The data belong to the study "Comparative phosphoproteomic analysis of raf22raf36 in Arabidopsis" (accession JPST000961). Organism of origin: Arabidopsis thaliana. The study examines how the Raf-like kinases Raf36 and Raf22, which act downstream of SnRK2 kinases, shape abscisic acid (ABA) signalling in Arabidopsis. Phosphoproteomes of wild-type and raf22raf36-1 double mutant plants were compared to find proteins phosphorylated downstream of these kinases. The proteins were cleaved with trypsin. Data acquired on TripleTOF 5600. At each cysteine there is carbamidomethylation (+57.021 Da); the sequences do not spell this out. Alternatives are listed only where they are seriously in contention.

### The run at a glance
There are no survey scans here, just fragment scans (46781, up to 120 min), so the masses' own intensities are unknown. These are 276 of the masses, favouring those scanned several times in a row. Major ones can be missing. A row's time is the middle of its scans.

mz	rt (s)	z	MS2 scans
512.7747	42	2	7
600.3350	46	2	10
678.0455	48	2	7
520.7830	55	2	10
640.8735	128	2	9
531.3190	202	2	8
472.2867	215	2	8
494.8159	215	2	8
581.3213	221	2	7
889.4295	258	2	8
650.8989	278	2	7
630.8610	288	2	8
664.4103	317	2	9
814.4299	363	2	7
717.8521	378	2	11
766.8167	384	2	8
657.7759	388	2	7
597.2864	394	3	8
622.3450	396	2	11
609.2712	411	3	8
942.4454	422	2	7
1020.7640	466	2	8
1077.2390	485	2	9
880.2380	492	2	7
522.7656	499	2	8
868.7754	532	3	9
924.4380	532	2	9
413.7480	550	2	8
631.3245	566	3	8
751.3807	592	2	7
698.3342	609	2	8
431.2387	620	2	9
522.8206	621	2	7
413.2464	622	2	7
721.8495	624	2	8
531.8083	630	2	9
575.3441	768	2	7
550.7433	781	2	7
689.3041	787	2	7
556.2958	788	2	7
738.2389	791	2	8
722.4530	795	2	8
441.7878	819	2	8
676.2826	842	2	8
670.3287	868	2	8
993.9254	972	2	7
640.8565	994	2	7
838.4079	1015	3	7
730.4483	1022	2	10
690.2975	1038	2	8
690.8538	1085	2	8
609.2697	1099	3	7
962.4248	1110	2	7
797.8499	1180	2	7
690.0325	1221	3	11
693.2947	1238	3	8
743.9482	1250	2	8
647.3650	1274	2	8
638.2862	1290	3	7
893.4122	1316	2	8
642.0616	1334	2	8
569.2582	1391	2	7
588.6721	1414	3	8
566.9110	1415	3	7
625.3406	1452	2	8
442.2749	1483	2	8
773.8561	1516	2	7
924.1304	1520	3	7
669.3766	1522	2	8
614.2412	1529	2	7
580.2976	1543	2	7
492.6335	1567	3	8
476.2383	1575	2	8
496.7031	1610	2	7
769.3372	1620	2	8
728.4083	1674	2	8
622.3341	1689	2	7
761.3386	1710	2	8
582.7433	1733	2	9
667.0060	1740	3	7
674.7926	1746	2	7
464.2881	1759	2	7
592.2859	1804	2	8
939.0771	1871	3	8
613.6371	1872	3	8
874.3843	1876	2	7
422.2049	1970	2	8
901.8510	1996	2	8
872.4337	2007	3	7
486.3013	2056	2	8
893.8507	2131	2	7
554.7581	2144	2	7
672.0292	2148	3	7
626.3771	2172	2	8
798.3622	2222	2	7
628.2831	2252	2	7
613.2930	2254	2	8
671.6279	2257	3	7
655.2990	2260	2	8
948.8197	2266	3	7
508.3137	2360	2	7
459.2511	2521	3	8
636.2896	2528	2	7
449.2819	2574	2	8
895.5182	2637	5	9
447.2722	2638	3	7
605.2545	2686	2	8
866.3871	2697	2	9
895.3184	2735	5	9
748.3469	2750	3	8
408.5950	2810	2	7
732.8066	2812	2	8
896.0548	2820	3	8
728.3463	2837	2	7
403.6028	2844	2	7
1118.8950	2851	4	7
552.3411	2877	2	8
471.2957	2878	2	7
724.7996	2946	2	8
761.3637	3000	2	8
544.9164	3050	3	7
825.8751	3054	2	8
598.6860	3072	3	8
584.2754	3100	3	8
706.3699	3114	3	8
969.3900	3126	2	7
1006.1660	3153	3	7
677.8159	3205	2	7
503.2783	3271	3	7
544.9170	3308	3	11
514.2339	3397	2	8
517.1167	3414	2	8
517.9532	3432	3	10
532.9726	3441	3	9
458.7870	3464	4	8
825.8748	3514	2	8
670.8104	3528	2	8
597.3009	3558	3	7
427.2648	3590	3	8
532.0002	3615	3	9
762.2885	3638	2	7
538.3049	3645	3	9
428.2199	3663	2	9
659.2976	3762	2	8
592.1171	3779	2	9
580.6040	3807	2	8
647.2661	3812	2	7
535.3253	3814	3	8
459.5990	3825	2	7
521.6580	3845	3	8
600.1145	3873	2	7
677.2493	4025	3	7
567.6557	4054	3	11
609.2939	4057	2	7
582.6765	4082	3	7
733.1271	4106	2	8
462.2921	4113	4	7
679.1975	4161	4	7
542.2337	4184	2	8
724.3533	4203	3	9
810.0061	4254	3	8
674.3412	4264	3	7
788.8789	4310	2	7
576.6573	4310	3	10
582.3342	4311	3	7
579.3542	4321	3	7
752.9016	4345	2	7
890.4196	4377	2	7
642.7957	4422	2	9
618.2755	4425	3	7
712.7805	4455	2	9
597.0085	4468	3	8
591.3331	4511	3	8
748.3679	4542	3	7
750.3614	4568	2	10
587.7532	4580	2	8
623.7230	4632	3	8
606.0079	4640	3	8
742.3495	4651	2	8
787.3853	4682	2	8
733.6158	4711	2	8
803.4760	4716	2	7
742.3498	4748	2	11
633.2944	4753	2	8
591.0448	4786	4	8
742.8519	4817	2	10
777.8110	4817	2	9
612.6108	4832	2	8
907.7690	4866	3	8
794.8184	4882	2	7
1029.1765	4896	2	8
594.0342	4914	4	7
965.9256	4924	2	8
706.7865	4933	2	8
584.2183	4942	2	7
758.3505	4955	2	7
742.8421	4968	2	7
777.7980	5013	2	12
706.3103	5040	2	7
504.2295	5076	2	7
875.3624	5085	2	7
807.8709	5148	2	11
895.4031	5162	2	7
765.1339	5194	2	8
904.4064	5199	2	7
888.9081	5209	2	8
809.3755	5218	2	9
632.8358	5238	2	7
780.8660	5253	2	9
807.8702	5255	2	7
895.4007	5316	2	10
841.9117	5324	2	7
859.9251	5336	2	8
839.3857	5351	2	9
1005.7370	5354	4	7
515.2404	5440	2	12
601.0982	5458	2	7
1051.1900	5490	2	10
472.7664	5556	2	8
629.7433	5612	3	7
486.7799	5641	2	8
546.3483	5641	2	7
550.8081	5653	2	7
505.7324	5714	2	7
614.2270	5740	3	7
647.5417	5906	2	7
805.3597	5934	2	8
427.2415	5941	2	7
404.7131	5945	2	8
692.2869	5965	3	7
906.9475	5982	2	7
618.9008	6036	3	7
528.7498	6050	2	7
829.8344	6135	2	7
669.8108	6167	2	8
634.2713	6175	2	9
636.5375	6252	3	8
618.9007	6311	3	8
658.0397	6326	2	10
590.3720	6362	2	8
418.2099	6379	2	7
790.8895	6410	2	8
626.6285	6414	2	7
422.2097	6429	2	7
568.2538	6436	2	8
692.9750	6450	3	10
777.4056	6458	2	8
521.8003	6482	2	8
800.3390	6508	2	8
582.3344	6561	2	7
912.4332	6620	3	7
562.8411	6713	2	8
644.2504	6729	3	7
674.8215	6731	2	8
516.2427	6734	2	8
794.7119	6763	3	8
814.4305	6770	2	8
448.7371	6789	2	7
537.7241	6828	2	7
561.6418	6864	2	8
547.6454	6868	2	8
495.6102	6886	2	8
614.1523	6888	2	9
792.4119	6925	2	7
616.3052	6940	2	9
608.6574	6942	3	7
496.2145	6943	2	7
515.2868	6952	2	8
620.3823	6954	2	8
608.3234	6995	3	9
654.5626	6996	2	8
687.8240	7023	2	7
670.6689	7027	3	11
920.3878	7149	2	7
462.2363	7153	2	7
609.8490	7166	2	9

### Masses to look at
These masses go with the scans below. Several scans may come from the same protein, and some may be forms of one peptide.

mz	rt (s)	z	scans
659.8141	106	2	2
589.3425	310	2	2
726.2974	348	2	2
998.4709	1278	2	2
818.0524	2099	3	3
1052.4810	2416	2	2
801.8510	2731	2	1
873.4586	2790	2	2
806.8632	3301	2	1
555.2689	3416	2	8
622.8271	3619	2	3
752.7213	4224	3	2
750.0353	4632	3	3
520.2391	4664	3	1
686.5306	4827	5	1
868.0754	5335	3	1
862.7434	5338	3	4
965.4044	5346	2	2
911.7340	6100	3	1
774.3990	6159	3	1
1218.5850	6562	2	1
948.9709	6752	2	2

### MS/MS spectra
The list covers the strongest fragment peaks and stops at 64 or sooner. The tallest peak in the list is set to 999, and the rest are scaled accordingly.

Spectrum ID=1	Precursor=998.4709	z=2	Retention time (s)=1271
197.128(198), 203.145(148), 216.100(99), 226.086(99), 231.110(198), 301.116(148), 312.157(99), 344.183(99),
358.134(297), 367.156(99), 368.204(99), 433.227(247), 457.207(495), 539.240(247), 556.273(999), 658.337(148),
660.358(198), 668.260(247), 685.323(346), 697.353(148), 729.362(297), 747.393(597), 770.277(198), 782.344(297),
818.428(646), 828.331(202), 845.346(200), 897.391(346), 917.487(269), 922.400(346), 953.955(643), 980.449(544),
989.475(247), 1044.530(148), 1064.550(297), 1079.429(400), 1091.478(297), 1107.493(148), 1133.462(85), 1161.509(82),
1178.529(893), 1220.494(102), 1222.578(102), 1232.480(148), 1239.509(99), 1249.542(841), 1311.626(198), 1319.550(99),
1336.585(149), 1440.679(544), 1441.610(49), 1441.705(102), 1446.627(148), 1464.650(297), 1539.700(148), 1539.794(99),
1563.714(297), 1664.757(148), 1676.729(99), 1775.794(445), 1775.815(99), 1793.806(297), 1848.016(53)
Interpreted peaks:
y4: 433.227
y6: 660.358
y7: 747.393
y8: 818.428
y9: 917.487
y10: 1064.550
y12: 1311.626
y13: 1440.679
b4: 358.134
b5: 457.207
b6: 556.273
b7: 685.323
b8: 845.346
b10: 1079.429
b11: 1178.529
b12: 1249.542
b13: 1336.585
b14: 1464.650
b15: 1563.714
b16: 1664.757
b17: 1793.806
b3-H2O: 226.086
b6-NH3: 539.240
b8-NH3: 828.331
b11-NH3: 1161.509
b13-NH3: 1319.550
b14-H2O: 1446.627
b17-H2O: 1775.794
a3: 216.100
parent-H2O²⁺: 989.475
internal DAN: 301.116
internal TEL: 344.183
Call: GDANVVECSFVASQVTELA
Estimated confidence: very strong, 99%

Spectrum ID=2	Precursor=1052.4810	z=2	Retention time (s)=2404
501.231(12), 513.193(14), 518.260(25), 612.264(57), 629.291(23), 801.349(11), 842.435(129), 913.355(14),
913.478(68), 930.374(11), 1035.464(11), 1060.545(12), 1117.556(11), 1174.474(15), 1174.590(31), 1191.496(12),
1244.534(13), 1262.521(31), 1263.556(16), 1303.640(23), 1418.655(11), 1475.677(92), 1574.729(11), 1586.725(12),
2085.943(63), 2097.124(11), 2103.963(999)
Interpreted peaks:
y4: 518.260
y7: 842.435
y8: 913.478
y9: 1060.545
y10: 1117.556
y11: 1174.590
y12: 1303.640
y13: 1418.655
y14: 1475.677
y15: 1574.729
b6: 629.291
b8: 801.349
b9: 930.374
b12: 1191.496
b13: 1262.521
b16: 1586.725
y4-NH3: 501.231
b5-NH3: 513.193
b6-NH3: 612.264
b9-NH3: 913.355
b12-NH3: 1174.474
b13-H2O: 1244.534
parent: 2103.963
Call: QDATNVGDEGGFAPNIQENK
Estimated confidence: very strong, 99%

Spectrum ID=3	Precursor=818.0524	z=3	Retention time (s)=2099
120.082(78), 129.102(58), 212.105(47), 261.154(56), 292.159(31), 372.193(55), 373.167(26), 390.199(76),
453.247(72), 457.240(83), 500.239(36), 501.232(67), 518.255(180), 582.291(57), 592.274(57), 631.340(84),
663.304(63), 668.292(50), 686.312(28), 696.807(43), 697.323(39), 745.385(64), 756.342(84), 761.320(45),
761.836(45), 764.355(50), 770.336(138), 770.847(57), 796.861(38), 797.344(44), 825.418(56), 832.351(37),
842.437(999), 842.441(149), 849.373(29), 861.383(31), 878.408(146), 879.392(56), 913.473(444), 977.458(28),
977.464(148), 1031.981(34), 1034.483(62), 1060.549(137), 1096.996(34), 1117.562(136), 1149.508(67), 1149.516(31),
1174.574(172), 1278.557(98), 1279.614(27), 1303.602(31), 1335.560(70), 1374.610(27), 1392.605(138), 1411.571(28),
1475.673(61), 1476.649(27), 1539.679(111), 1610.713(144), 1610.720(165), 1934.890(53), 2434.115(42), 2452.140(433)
Compared with scan 2, the neutral mass is about 348.19 Da heavier. Shared peaks include scan 2's y4, y7, y8, y9, y10, y11 and y14. Shifted by that mass: that scan's b6 to 977.464 (b9 here), b8 to 1149.516 (b11 here), b9 to 1278.557 (b12 here), b12 to 1539.679 (b15 here), b13 to 1610.713 (b16 here).
Interpreted peaks:
y2: 261.154
y3: 390.199
y4: 518.255
y5: 631.340
y6: 745.385
y7: 842.437
y8: 913.473
y8²⁺: 457.240
y9: 1060.549
y10: 1117.562
y11: 1174.574
y12: 1303.602
y14: 1475.673
b5: 592.274
b6: 663.304
b7: 764.355
b8: 878.408
b9: 977.464
b10: 1034.483
b11: 1149.516
b12: 1278.557
b13: 1335.560
b13²⁺: 668.292
b14: 1392.605
b14²⁺: 696.807
b15: 1539.679
b15²⁺: 770.336
b16: 1610.713
b19: 1934.890
b20²⁺: 1031.981
y1-H2O: 129.102
y3-H2O: 372.193
y3-NH3: 373.167
y4-H2O: 500.239
y4-NH3: 501.232
y7-NH3: 825.418
b8-NH3: 861.383
b14-H2O: 1374.610
b15-H2O²⁺: 761.320
b15-NH3²⁺: 761.836
b16-H2O²⁺: 796.861
b16-NH3²⁺: 797.344
parent: 2452.140
internal PN: 212.105
internal PNIQ: 453.247
internal PNIQE: 582.291
F immonium: 120.082
Call: KYGQDATNVGDEGGFAPNIQENK
Estimated confidence: very strong, 99%

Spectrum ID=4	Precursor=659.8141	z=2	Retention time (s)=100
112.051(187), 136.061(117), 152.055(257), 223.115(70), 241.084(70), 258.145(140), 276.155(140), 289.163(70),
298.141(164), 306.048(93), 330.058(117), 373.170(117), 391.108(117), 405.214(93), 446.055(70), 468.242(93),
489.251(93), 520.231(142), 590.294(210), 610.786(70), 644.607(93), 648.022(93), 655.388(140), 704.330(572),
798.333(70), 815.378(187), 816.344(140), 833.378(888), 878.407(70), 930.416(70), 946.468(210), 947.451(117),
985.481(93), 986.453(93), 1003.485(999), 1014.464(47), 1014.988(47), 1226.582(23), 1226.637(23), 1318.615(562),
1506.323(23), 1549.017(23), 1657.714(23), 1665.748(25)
Interpreted peaks:
y2: 289.163
y4: 489.251
y5: 590.294
y6: 704.330
y7: 833.378
y8: 946.468
y9: 1003.485
b4: 373.170
y7-H2O: 815.378
y7-NH3: 816.344
y9-H2O: 985.481
y9-NH3: 986.453
b3-H2O: 298.141
b5-H2O: 468.242
internal SIG: 258.145
Call: DSIGLENTEANR
Estimated confidence: very strong, 99%

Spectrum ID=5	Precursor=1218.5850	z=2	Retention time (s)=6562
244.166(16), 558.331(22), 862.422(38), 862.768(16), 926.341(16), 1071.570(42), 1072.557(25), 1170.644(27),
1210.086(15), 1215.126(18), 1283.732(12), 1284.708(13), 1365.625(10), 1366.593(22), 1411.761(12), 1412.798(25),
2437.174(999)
Interpreted peaks:
y2: 244.166
y5: 558.331
y10: 1071.570
y11: 1170.644
y12: 1283.732
y13: 1411.761
b8: 926.341
b12: 1365.625
parent-NH3²⁺: 1210.086
Call: M(+15.99)TTECGTEVQIVGDDLLVTNPK
Estimated confidence: strong, 90%

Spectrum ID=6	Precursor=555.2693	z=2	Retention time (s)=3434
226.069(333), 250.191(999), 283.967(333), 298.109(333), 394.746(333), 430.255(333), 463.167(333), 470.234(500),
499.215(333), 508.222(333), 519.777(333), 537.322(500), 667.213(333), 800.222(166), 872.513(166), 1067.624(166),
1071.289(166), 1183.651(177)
Interpreted peaks: nothing assigned
Call: no peptide assigned

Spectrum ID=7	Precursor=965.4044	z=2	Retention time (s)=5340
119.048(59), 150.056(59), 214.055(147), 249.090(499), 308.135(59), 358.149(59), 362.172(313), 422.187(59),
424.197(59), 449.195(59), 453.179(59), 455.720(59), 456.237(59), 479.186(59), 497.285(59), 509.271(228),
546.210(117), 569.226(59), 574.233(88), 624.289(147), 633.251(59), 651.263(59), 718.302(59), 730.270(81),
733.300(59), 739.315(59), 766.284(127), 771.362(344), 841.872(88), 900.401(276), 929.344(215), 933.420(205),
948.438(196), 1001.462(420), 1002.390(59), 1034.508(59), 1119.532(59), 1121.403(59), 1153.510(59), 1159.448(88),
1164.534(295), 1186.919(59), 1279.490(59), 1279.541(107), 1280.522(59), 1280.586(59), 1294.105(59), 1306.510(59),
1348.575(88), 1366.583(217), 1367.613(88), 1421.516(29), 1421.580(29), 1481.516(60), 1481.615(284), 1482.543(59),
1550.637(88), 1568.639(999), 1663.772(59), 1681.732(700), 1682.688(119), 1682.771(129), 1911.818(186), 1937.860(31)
Interpreted peaks:
y4: 509.271
y5: 624.289
y6: 771.362
y7: 900.401
y8: 1001.462
y9: 1164.534
y10: 1279.541
y11: 1366.583
y12: 1481.615
y13: 1568.639
y14: 1681.732
b2: 249.090
b3: 362.172
b6: 651.263
b7: 766.284
b8: 929.344
b10: 1159.448
b11: 1306.510
b12: 1421.516
y11-H2O: 1348.575
y13-H2O: 1550.637
b6-H2O: 633.251
Call: TM(+15.99)ISDSDYTEFDNFTK
Estimated confidence: very strong, 99%

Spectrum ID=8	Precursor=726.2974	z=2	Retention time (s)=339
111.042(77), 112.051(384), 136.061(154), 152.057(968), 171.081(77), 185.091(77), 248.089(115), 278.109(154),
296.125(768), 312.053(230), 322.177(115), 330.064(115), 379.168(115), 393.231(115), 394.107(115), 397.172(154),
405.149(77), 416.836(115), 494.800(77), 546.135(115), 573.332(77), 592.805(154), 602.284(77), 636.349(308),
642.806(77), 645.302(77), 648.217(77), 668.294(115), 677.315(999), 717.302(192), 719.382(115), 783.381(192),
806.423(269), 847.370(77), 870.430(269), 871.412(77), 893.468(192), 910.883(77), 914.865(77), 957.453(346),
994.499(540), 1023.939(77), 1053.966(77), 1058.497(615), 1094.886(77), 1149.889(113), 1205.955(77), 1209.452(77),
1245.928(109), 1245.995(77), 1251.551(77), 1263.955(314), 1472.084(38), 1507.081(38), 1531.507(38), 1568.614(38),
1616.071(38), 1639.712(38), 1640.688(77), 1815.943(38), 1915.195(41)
Interpreted peaks:
y3: 393.231
y6: 636.349
y7: 783.381
y8: 870.430
y9: 957.453
y10: 1058.497
y12²⁺: 642.806
b3: 394.107
y8-CH4SO: 806.423
y10-CH4SO: 994.499
b3-H3PO4: 296.125
b4-H3PO4: 397.172
parent-H3PO4²⁺: 677.315
parent-H2O²⁺: 717.302
Call: S(+79.97)PETSSM(+15.99)GSVAFR
Estimated confidence: very strong, 99%

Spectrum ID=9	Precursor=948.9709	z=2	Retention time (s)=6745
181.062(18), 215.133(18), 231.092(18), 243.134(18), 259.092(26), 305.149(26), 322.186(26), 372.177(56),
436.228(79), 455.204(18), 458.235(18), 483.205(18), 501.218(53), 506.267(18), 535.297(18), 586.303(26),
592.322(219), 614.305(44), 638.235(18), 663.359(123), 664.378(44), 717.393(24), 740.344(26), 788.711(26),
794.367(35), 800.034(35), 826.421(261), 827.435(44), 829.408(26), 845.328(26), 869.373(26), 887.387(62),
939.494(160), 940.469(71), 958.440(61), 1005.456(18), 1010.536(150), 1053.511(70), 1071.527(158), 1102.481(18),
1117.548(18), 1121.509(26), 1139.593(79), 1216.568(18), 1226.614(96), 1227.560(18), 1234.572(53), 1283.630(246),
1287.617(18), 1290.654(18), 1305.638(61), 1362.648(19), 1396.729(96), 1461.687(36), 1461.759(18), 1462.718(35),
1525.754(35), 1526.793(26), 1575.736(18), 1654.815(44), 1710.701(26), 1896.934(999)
Interpreted peaks:
y2: 322.186
y3: 436.228
y4: 535.297
y5: 592.322
y6: 663.359
y7: 826.421
y8: 939.494
y9: 1010.536
y10: 1139.593
y11: 1226.614
y12: 1283.630
y13: 1396.729
y14: 1525.754
y15: 1654.815
b2: 243.134
b3: 372.177
b4: 501.218
b5: 614.305
b8: 887.387
b9: 958.440
b10: 1071.527
b11: 1234.572
b12: 1305.638
b13: 1362.648
b14: 1461.687
b15: 1575.736
b4-H2O: 483.205
b7-H2O: 740.344
b8-H2O: 869.373
b10-H2O: 1053.511
b11-H2O: 1216.568
b12-H2O: 1287.617
parent-NH3²⁺: 940.469
parent: 1896.934
internal EE: 259.092
Call: IEEELGSEAIYAGVNFR
Estimated confidence: very strong, 99%

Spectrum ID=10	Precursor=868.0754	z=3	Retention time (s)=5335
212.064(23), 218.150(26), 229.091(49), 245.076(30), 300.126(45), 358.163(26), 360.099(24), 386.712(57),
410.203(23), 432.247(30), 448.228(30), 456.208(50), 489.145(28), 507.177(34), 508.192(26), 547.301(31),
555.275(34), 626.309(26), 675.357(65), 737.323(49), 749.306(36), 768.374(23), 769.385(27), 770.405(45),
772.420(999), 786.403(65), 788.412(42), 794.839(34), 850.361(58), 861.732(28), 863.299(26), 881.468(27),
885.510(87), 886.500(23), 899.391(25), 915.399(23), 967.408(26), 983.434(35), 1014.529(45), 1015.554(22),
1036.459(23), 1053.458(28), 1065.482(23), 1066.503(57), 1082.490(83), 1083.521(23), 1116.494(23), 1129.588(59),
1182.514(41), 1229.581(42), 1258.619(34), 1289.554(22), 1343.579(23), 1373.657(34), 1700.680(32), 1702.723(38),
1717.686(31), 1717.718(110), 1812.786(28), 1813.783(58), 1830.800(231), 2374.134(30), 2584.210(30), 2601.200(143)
Interpreted peaks:
y2: 218.150
y4: 432.247
y7: 675.357
y8: 772.420
y8²⁺: 386.712
y9: 885.510
y10: 1014.529
y11: 1129.588
y12: 1258.619
y13: 1373.657
y22: 2374.134
b2: 229.091
b3: 300.126
b9: 983.434
b10: 1082.490
b11: 1229.581
b13²⁺: 737.323
b14²⁺: 794.839
b15: 1717.718
b16: 1830.800
b19²⁺: 1036.459
b2-NH3: 212.064
b10-NH3: 1065.482
b15-NH3: 1700.680
b15-H2O²⁺: 850.361
b16-H2O: 1812.786
b16-NH3: 1813.783
internal DE: 245.076
internal DEI: 358.163
internal PSGVD: 456.208
internal DEDE: 489.145
internal FDED: 507.177
internal PSGVDV: 555.275
Call: NNAGYP(+15.99)HNVVFDEDEIPSGVDVAK
Estimated confidence: weak, 40%
Runners-up: NNAGYPH(+15.99)NVVFDEDEIPSGVDVAK, very weak, 30%

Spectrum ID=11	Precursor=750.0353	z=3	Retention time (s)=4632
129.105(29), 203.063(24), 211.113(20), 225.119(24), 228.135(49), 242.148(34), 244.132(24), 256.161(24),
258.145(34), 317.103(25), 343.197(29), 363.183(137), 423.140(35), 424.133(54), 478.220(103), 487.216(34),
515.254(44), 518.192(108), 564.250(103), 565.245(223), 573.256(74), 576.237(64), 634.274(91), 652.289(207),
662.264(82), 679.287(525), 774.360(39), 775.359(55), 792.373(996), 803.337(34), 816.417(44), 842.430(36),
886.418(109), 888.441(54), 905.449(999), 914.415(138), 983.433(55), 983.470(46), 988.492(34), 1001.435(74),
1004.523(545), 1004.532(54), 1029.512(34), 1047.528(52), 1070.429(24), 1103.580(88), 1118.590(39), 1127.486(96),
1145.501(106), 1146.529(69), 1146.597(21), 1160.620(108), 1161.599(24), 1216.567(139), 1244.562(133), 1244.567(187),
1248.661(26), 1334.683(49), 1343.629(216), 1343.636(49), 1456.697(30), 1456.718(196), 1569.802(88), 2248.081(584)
Interpreted peaks:
y3: 363.183
y4: 478.220
y5: 565.245
y6: 679.287
y7: 792.373
y8: 905.449
y9: 1004.523
y10: 1103.580
y11: 1160.620
y13: 1334.683
b2: 242.148
b3: 343.197
b8: 914.415
b9: 1001.435
b11: 1145.501
b11²⁺: 573.256
b12: 1244.567
b13: 1343.636
b14: 1456.718
b15: 1569.802
b16²⁺: 842.430
y2-H2O: 258.145
y6-NH3: 662.264
y7-H2O: 774.360
y7-NH3: 775.359
y8-NH3: 888.441
b2-NH3: 225.119
b9-H2O: 983.433
b11-H3PO4: 1047.528
b11-H2O: 1127.486
b11-H2O²⁺: 564.250
b12-H3PO4: 1146.597
a8: 886.418
a12: 1216.567
parent: 2248.081
internal IN: 228.135
Call: LQTHS(+79.97)GPLSSGVVLINSDSEK
Estimated confidence: strong, 95%

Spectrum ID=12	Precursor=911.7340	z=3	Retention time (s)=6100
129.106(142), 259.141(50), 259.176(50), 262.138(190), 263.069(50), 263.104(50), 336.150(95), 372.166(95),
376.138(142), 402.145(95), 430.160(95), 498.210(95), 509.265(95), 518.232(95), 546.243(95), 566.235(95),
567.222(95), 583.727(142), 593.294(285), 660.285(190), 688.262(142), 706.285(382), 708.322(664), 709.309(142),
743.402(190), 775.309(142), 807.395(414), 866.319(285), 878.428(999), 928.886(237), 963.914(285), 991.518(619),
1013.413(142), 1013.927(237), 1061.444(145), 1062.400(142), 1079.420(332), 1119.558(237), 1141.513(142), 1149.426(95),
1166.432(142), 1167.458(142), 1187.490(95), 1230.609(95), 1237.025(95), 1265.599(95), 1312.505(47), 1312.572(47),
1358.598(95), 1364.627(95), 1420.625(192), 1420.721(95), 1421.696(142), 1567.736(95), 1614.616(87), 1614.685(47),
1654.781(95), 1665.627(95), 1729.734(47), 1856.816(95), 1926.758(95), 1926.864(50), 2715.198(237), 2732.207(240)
Interpreted peaks:
y2: 262.138
y5: 593.294
y6: 708.322
y7: 807.395
y8: 878.428
y9: 991.518
y10: 1119.558
y14: 1567.736
y15: 1654.781
b8: 706.285
b9: 866.319
b11: 1079.420
b16: 1614.616
b19: 1926.758
y11-H2O: 1230.609
b4-H2O: 402.145
b8-H2O: 688.262
b11-NH3: 1062.400
b12-NH3: 1149.426
internal DM(+15.99): 263.069
Call: TASCGGTACVNSFGDEQLAVDM(+15.99)LADK
Estimated confidence: strong, 90%

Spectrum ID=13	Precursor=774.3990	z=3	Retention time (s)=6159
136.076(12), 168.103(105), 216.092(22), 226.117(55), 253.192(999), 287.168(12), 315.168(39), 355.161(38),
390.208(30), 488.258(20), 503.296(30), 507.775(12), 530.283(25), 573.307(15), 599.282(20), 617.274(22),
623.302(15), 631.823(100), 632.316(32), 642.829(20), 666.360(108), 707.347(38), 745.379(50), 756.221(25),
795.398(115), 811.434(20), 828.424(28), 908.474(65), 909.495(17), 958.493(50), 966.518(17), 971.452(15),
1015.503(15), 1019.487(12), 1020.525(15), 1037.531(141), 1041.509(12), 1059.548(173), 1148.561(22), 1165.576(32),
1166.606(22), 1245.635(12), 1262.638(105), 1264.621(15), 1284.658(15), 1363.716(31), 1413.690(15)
Interpreted peaks:
y3: 390.208
y4: 503.296
y5: 666.360
y6: 795.398
y7: 908.474
y8: 1037.531
y9: 1165.576
y10: 1262.638
y10²⁺: 631.823
b3: 315.168
b8: 811.434
b9: 958.493
b10: 1059.548
b10²⁺: 530.283
b12: 1284.658
b12²⁺: 642.829
b13: 1413.690
b13²⁺: 707.347
b15²⁺: 828.424
y9-NH3: 1148.561
y10-NH3: 1245.635
y10-NH3²⁺: 623.302
a3: 287.168
internal PQ: 226.117
internal PQE: 355.161
Y immonium: 136.076
Call: SQVKPPSSFTPQEIEYLTNR
Estimated confidence: very strong, 99%

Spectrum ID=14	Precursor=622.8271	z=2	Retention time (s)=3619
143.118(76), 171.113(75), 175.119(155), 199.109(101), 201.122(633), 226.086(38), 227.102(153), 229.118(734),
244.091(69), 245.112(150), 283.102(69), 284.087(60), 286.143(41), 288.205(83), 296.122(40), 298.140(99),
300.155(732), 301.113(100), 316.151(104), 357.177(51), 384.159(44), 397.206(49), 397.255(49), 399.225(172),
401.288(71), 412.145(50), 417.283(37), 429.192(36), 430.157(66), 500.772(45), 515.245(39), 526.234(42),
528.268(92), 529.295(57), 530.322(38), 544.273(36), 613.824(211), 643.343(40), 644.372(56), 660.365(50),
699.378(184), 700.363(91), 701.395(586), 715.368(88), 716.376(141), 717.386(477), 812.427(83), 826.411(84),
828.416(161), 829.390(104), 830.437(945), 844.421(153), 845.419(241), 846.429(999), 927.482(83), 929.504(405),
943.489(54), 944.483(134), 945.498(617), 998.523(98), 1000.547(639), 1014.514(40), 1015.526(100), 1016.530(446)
Interpreted peaks: nothing assigned
Call: no reliable match

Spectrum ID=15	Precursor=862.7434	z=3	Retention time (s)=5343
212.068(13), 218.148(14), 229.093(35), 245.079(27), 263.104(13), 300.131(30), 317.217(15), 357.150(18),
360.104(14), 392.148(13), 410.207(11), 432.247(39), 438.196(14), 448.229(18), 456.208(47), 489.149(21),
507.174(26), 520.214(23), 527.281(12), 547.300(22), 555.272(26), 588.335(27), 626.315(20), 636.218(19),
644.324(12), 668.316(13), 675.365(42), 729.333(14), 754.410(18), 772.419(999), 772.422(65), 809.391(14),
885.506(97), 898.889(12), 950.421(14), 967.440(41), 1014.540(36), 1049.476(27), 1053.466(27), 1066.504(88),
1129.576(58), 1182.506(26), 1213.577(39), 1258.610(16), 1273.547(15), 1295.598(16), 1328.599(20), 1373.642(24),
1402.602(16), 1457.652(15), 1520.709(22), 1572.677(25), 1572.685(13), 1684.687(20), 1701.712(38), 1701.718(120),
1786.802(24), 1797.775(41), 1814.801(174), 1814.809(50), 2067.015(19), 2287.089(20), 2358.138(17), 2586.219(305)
Interpreted peaks:
y2: 218.148
y3: 317.217
y4: 432.247
y6: 588.335
y7: 675.365
y8: 772.419
y9: 885.506
y10: 1014.540
y11: 1129.576
y12: 1258.610
y13: 1373.642
y14: 1520.709
y19: 2067.015
y21: 2287.089
y22: 2358.138
b2: 229.093
b3: 300.131
b4: 357.150
b5: 520.214
b9: 967.440
b10: 1066.504
b11: 1213.577
b12: 1328.599
b13: 1457.652
b13²⁺: 729.333
b14: 1572.677
b15: 1701.712
b16: 1814.801
y8-H2O: 754.410
b2-NH3: 212.068
b9-NH3: 950.421
b10-NH3: 1049.476
b15-NH3: 1684.687
b16-NH3: 1797.775
b16-H2O²⁺: 898.889
a16: 1786.802
parent: 2586.219
internal DE: 245.079
internal FD: 263.104
internal DED: 360.104
internal FDE: 392.148
internal PHNV: 448.229
internal PSGVD: 456.208
internal DEDE: 489.149
internal FDED: 507.174
internal PHNVV: 547.300
Call: NNAGYPHNVVFDEDEIPSGVDVAK
Estimated confidence: very strong, 99%

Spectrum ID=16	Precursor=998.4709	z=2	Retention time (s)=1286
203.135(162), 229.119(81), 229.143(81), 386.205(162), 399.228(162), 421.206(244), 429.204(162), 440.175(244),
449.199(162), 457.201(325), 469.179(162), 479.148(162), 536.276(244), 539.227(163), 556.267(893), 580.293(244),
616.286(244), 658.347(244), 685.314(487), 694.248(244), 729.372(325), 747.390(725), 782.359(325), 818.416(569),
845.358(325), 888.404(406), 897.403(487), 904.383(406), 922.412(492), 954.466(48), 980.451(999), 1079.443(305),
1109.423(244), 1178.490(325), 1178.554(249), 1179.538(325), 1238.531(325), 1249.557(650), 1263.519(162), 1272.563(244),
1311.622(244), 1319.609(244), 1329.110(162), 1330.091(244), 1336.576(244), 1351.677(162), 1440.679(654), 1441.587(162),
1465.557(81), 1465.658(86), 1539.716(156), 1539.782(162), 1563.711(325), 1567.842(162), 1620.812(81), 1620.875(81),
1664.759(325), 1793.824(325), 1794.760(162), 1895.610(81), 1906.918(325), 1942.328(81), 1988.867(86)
The same precursor as scan 1 and at about the same time. Shared peaks include scan 1's b13, b15, b16, b17, y7, y8, y12 and y13.
Interpreted peaks:
y7: 747.390
y8: 818.416
y12: 1311.622
y13: 1440.679
y14: 1539.716
b5: 457.201
b6: 556.267
b7: 685.314
b8: 845.358
b10: 1079.443
b12: 1249.557
b13: 1336.576
b15: 1563.711
b16: 1664.759
b17: 1793.824
b18: 1906.918
y7-H2O: 729.372
y15-H2O: 1620.812
b5-NH3: 440.175
internal VE: 229.119
internal VASQ: 386.205
Call: GDANVVECSFVASQVTELA
Estimated confidence: very strong, 99%

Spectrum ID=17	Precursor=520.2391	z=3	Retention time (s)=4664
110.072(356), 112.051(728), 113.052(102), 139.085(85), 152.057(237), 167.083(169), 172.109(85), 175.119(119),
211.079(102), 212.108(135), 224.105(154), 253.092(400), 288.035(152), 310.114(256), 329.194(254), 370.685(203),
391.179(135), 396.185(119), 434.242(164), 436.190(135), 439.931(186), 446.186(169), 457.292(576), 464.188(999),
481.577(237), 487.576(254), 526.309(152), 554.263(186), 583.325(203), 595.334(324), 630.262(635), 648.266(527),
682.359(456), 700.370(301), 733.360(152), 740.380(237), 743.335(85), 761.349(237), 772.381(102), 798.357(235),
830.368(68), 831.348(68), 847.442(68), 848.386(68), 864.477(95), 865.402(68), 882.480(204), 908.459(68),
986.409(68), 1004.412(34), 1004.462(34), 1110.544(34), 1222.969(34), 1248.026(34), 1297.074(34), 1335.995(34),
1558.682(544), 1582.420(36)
Interpreted peaks:
y4: 457.292
y7: 798.357
b2: 253.092
b3: 310.114
b5: 464.188
b7: 648.266
b8: 761.349
b9: 848.386
y3-NH3²⁺: 172.109
y5-H3PO4: 526.309
y7-H3PO4: 700.370
b5-H2O: 446.186
b7-H2O: 630.262
b8-H2O: 743.335
b9-H2O: 830.368
b11-H3PO4: 1004.462
a5: 436.190
a8: 733.360
parent-H3PO4³⁺: 487.576
H immonium: 110.072
Call: HDGPGPSLSSS(+79.97)PGRK
Estimated confidence: very strong, 98%

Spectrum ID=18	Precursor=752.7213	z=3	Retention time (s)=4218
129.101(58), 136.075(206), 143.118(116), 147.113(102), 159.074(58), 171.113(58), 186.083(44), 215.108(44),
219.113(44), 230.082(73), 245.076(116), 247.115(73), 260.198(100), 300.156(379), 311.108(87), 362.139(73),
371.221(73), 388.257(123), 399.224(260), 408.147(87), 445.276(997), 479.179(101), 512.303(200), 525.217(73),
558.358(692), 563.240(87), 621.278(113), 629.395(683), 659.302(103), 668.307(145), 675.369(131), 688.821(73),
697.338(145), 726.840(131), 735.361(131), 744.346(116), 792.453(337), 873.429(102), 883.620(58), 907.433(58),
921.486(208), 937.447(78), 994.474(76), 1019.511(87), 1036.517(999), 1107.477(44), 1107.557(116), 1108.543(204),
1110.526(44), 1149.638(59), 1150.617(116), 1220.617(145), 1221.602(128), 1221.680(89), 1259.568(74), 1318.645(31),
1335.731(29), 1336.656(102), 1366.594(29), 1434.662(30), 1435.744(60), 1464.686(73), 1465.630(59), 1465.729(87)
Interpreted peaks:
y1: 147.113
y2: 260.198
y3: 388.257
y4: 445.276
y5: 558.358
y6: 629.395
y7: 792.453
y10: 1149.638
b2: 171.113
b3: 300.156
b4: 399.224
b5: 512.303
b6: 675.369
b8: 921.486
b9: 1036.517
b10: 1107.557
b11: 1220.617
b13: 1464.686
y1-H2O: 129.101
y9-NH3: 1019.511
y12-NH3: 1318.645
a2: 143.118
internal DE: 245.076
internal YM(+15.99): 311.108
internal M(+15.99)VD: 362.139
internal DEYA: 479.179
Y immonium: 136.075
Call: GIEVLYM(+15.99)VDAIDEYAIGQLK
Estimated confidence: very strong, 99%

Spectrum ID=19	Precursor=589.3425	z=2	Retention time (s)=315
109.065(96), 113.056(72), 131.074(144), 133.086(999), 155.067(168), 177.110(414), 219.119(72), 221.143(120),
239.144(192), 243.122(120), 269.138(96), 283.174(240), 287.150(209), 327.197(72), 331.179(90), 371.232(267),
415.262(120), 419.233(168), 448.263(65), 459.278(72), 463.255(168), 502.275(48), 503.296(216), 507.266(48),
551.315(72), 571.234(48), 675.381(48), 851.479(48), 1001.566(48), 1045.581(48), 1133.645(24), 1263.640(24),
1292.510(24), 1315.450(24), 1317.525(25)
Interpreted peaks: nothing assigned
Call: no confident match

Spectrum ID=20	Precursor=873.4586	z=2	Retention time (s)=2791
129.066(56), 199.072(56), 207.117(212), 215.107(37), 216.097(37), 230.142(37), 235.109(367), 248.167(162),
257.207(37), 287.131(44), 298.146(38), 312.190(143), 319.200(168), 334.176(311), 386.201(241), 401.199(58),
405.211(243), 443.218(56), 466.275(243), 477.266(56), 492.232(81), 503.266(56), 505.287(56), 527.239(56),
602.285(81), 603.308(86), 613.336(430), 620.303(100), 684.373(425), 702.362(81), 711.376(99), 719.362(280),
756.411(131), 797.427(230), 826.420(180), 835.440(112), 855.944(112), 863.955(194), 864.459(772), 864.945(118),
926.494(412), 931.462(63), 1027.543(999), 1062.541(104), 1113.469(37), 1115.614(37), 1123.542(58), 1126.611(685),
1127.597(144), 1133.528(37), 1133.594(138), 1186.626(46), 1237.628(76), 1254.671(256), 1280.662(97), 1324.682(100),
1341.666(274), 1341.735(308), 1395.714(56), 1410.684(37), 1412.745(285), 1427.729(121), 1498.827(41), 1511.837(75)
Interpreted peaks:
y3: 319.200
y4: 466.275
y5: 613.336
y6: 684.373
y8: 926.494
y9: 1027.543
y10: 1126.611
y11: 1254.671
y13: 1412.745
y14: 1511.837
y14²⁺: 756.411
b2: 235.109
b3: 334.176
b4: 405.211
b6: 620.303
b7: 719.362
b10: 1062.541
b11: 1133.594
b12: 1280.662
b13: 1427.729
y11-NH3: 1237.628
y12-NH3: 1324.682
y13-NH3: 1395.714
b6-H2O: 602.285
b9-H2O: 931.462
b13-NH3: 1410.684
a2: 207.117
parent-H2O²⁺: 864.459
parent-NH3²⁺: 864.945
internal SQ: 216.097
internal VASQ: 386.201
Call: SFVASQVTELAFFATK
Estimated confidence: very strong, 99%

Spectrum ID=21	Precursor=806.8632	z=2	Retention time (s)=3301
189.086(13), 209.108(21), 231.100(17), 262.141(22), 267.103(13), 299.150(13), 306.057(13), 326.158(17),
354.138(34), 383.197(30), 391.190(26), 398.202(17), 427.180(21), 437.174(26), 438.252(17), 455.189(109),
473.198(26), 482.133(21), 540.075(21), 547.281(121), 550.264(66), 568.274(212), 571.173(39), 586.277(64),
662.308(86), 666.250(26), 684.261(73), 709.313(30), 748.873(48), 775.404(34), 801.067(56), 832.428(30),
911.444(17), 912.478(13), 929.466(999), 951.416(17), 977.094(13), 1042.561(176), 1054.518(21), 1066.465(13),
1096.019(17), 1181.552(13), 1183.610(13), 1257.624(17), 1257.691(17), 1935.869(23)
Interpreted peaks:
y3: 391.190
y5: 547.281
y6: 662.308
y7: 775.404
y8: 832.428
y9: 929.466
y10: 1042.561
y13: 1257.624
b2: 189.086
b6: 571.173
b7: 684.261
b10: 951.416
b11: 1066.465
y9-H2O: 911.444
b5-H2O: 482.133
b6-H3PO4: 473.198
b7-H3PO4: 586.277
b7-H2O: 666.250
Call: TSS(+79.97)SGALPGIDGVESR
Estimated confidence: moderate, 75%
Runners-up: TSSS(+79.97)GALPGIDGVESR, very weak, 15%; TS(+79.97)SSGALPGIDGVESR, very weak, 5%

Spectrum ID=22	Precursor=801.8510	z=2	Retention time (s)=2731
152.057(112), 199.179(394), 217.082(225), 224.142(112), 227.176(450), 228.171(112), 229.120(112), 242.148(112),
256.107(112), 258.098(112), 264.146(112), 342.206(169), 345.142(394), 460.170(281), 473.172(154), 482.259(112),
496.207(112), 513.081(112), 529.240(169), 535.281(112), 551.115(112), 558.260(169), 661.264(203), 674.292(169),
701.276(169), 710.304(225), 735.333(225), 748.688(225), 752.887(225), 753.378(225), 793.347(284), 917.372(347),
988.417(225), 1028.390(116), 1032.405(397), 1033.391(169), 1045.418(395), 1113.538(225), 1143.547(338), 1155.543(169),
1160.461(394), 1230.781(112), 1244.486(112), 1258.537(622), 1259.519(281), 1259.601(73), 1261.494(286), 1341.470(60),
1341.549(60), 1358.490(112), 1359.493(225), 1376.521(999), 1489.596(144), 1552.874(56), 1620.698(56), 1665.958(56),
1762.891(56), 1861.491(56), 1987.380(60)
Interpreted peaks:
y3: 345.142
y4: 460.170
y6: 710.304
y8: 988.417
y9: 1045.418
y10: 1160.461
y11: 1261.494
y12: 1376.521
y13: 1489.596
b2: 227.176
b3: 342.206
b10: 1143.547
b11: 1258.537
b13²⁺: 735.333
y9-NH3: 1028.390
y11-NH3: 1244.486
y12-H2O: 1358.490
y12-NH3: 1359.493
a2: 199.179
parent-NH3²⁺: 793.347
internal DT: 217.082
internal ID: 229.120
internal DYHI: 529.240
Call: LIDTDGDYHIDPND
Estimated confidence: very strong, 99%

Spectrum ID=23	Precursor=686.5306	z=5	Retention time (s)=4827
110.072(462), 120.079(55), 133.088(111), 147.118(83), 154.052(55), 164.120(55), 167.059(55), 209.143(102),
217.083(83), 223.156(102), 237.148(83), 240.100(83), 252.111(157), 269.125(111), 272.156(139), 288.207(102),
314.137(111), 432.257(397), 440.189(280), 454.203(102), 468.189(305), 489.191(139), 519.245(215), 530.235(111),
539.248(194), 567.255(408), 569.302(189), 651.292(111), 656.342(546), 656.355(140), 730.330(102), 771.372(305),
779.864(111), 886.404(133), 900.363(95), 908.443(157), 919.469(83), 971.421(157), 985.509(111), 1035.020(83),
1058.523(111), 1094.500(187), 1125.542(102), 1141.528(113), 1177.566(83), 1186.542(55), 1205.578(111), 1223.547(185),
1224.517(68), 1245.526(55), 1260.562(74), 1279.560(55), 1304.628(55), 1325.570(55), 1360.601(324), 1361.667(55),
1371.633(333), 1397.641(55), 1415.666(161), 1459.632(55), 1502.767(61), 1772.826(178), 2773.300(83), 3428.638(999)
Interpreted peaks:
y2: 288.207
y4: 432.257
y6: 656.342
y7: 771.372
y8: 908.443
y9²⁺: 519.245
y10: 1094.500
y11: 1223.547
y12: 1360.601
y12³⁺: 454.203
y13²⁺: 730.330
y14²⁺: 779.864
y16: 1772.826
b2: 217.083
b4: 468.189
b5: 567.255
b9: 971.421
b11: 1141.528
b13: 1415.666
b16²⁺: 886.404
b19²⁺: 1035.020
b25: 2773.300
y10-NH3²⁺: 539.248
b12-H2O: 1260.562
b13-H2O: 1397.641
a4: 440.189
parent: 3428.638
internal NH: 252.111
H immonium: 110.072
F immonium: 120.079
Call: SENHVFADAIGHHIQN(+0.98)VVVHEGEHDSHGSIR
Estimated confidence: moderate, 80%
Runners-up: SENHVFADAIGHHIQ(+0.98)NVVVHEGEHDSHGSIR, very weak, 10%; SENHVFADAIGHHIQNVVVHEGEHDSHGSIR as its M+1 isotope, very weak, 10%

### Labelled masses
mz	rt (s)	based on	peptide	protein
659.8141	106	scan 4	DSIGLENTEANR	FBA2
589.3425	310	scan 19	unknown	-
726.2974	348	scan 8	S(+79.97)PETSSM(+15.99)GSVAFR	ML3
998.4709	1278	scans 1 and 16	GDANVVECSFVASQVTELA	PMDH2
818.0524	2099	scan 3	KYGQDATNVGDEGGFAPNIQENK	ENO2
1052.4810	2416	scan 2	QDATNVGDEGGFAPNIQENK	ENO2
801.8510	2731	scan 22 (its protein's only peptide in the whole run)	LIDTDGDYHIDPND	MRF3 (rests on one peptide)
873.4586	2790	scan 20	SFVASQVTELAFFATK	PMDH2
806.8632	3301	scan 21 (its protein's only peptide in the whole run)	TSS(+79.97)SGALPGIDGVESR (site uncertain)	hypothetical protein (A0A7G2FBB6) (rests on one peptide)
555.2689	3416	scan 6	unknown	-
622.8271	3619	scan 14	unknown	-
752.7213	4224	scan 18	GIEVLYM(+15.99)VDAIDEYAIGQLK	HSP90-2 (or a close relative)
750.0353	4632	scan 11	LQTHS(+79.97)GPLSSGVVLINSDSEK	Protein kinase superfamily protein (F4JMF4)
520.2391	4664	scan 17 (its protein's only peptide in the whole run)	HDGPGPSLSSS(+79.97)PGRK	ATG18H (rests on one peptide)
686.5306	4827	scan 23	SENHVFADAIGHHIQN(+0.98)VVVHEGEHDSHGSIR (modification uncertain)	AT4G23670 protein (Q9SUR0)
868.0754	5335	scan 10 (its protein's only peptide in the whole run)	NNAGYP(+15.99)HNVVFDEDEIPSGVDVAK (only a guess)	DRT112, if the peptide is right (rests on one peptide)
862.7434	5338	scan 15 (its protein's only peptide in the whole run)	NNAGYPHNVVFDEDEIPSGVDVAK	DRT112 (rests on one peptide)
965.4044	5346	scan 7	TM(+15.99)ISDSDYTEFDNFTK	RPL4D (or a close relative)
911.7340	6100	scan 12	TASCGGTACVNSFGDEQLAVDM(+15.99)LADK	At3g55800
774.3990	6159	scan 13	SQVKPPSSFTPQEIEYLTNR	PMDH2
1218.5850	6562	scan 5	M(+15.99)TTECGTEVQIVGDDLLVTNPK	ENO2
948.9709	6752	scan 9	IEEELGSEAIYAGVNFR	ENO2

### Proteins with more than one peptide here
- Scans 1, 13, 16 and 20: 3 peptides of Malate dehydrogenase 2, peroxisomal (PMDH2, Q9ZP05). These scans cover residues 228-247 and 286-309 of its 354 residues.
- Scans 2, 3, 5 and 9: 4 peptides of Bifunctional enolase 2/transcriptional activator (ENO2, P25696). These scans cover residues 204-226, 314-335 and 422-438 of its 444 residues.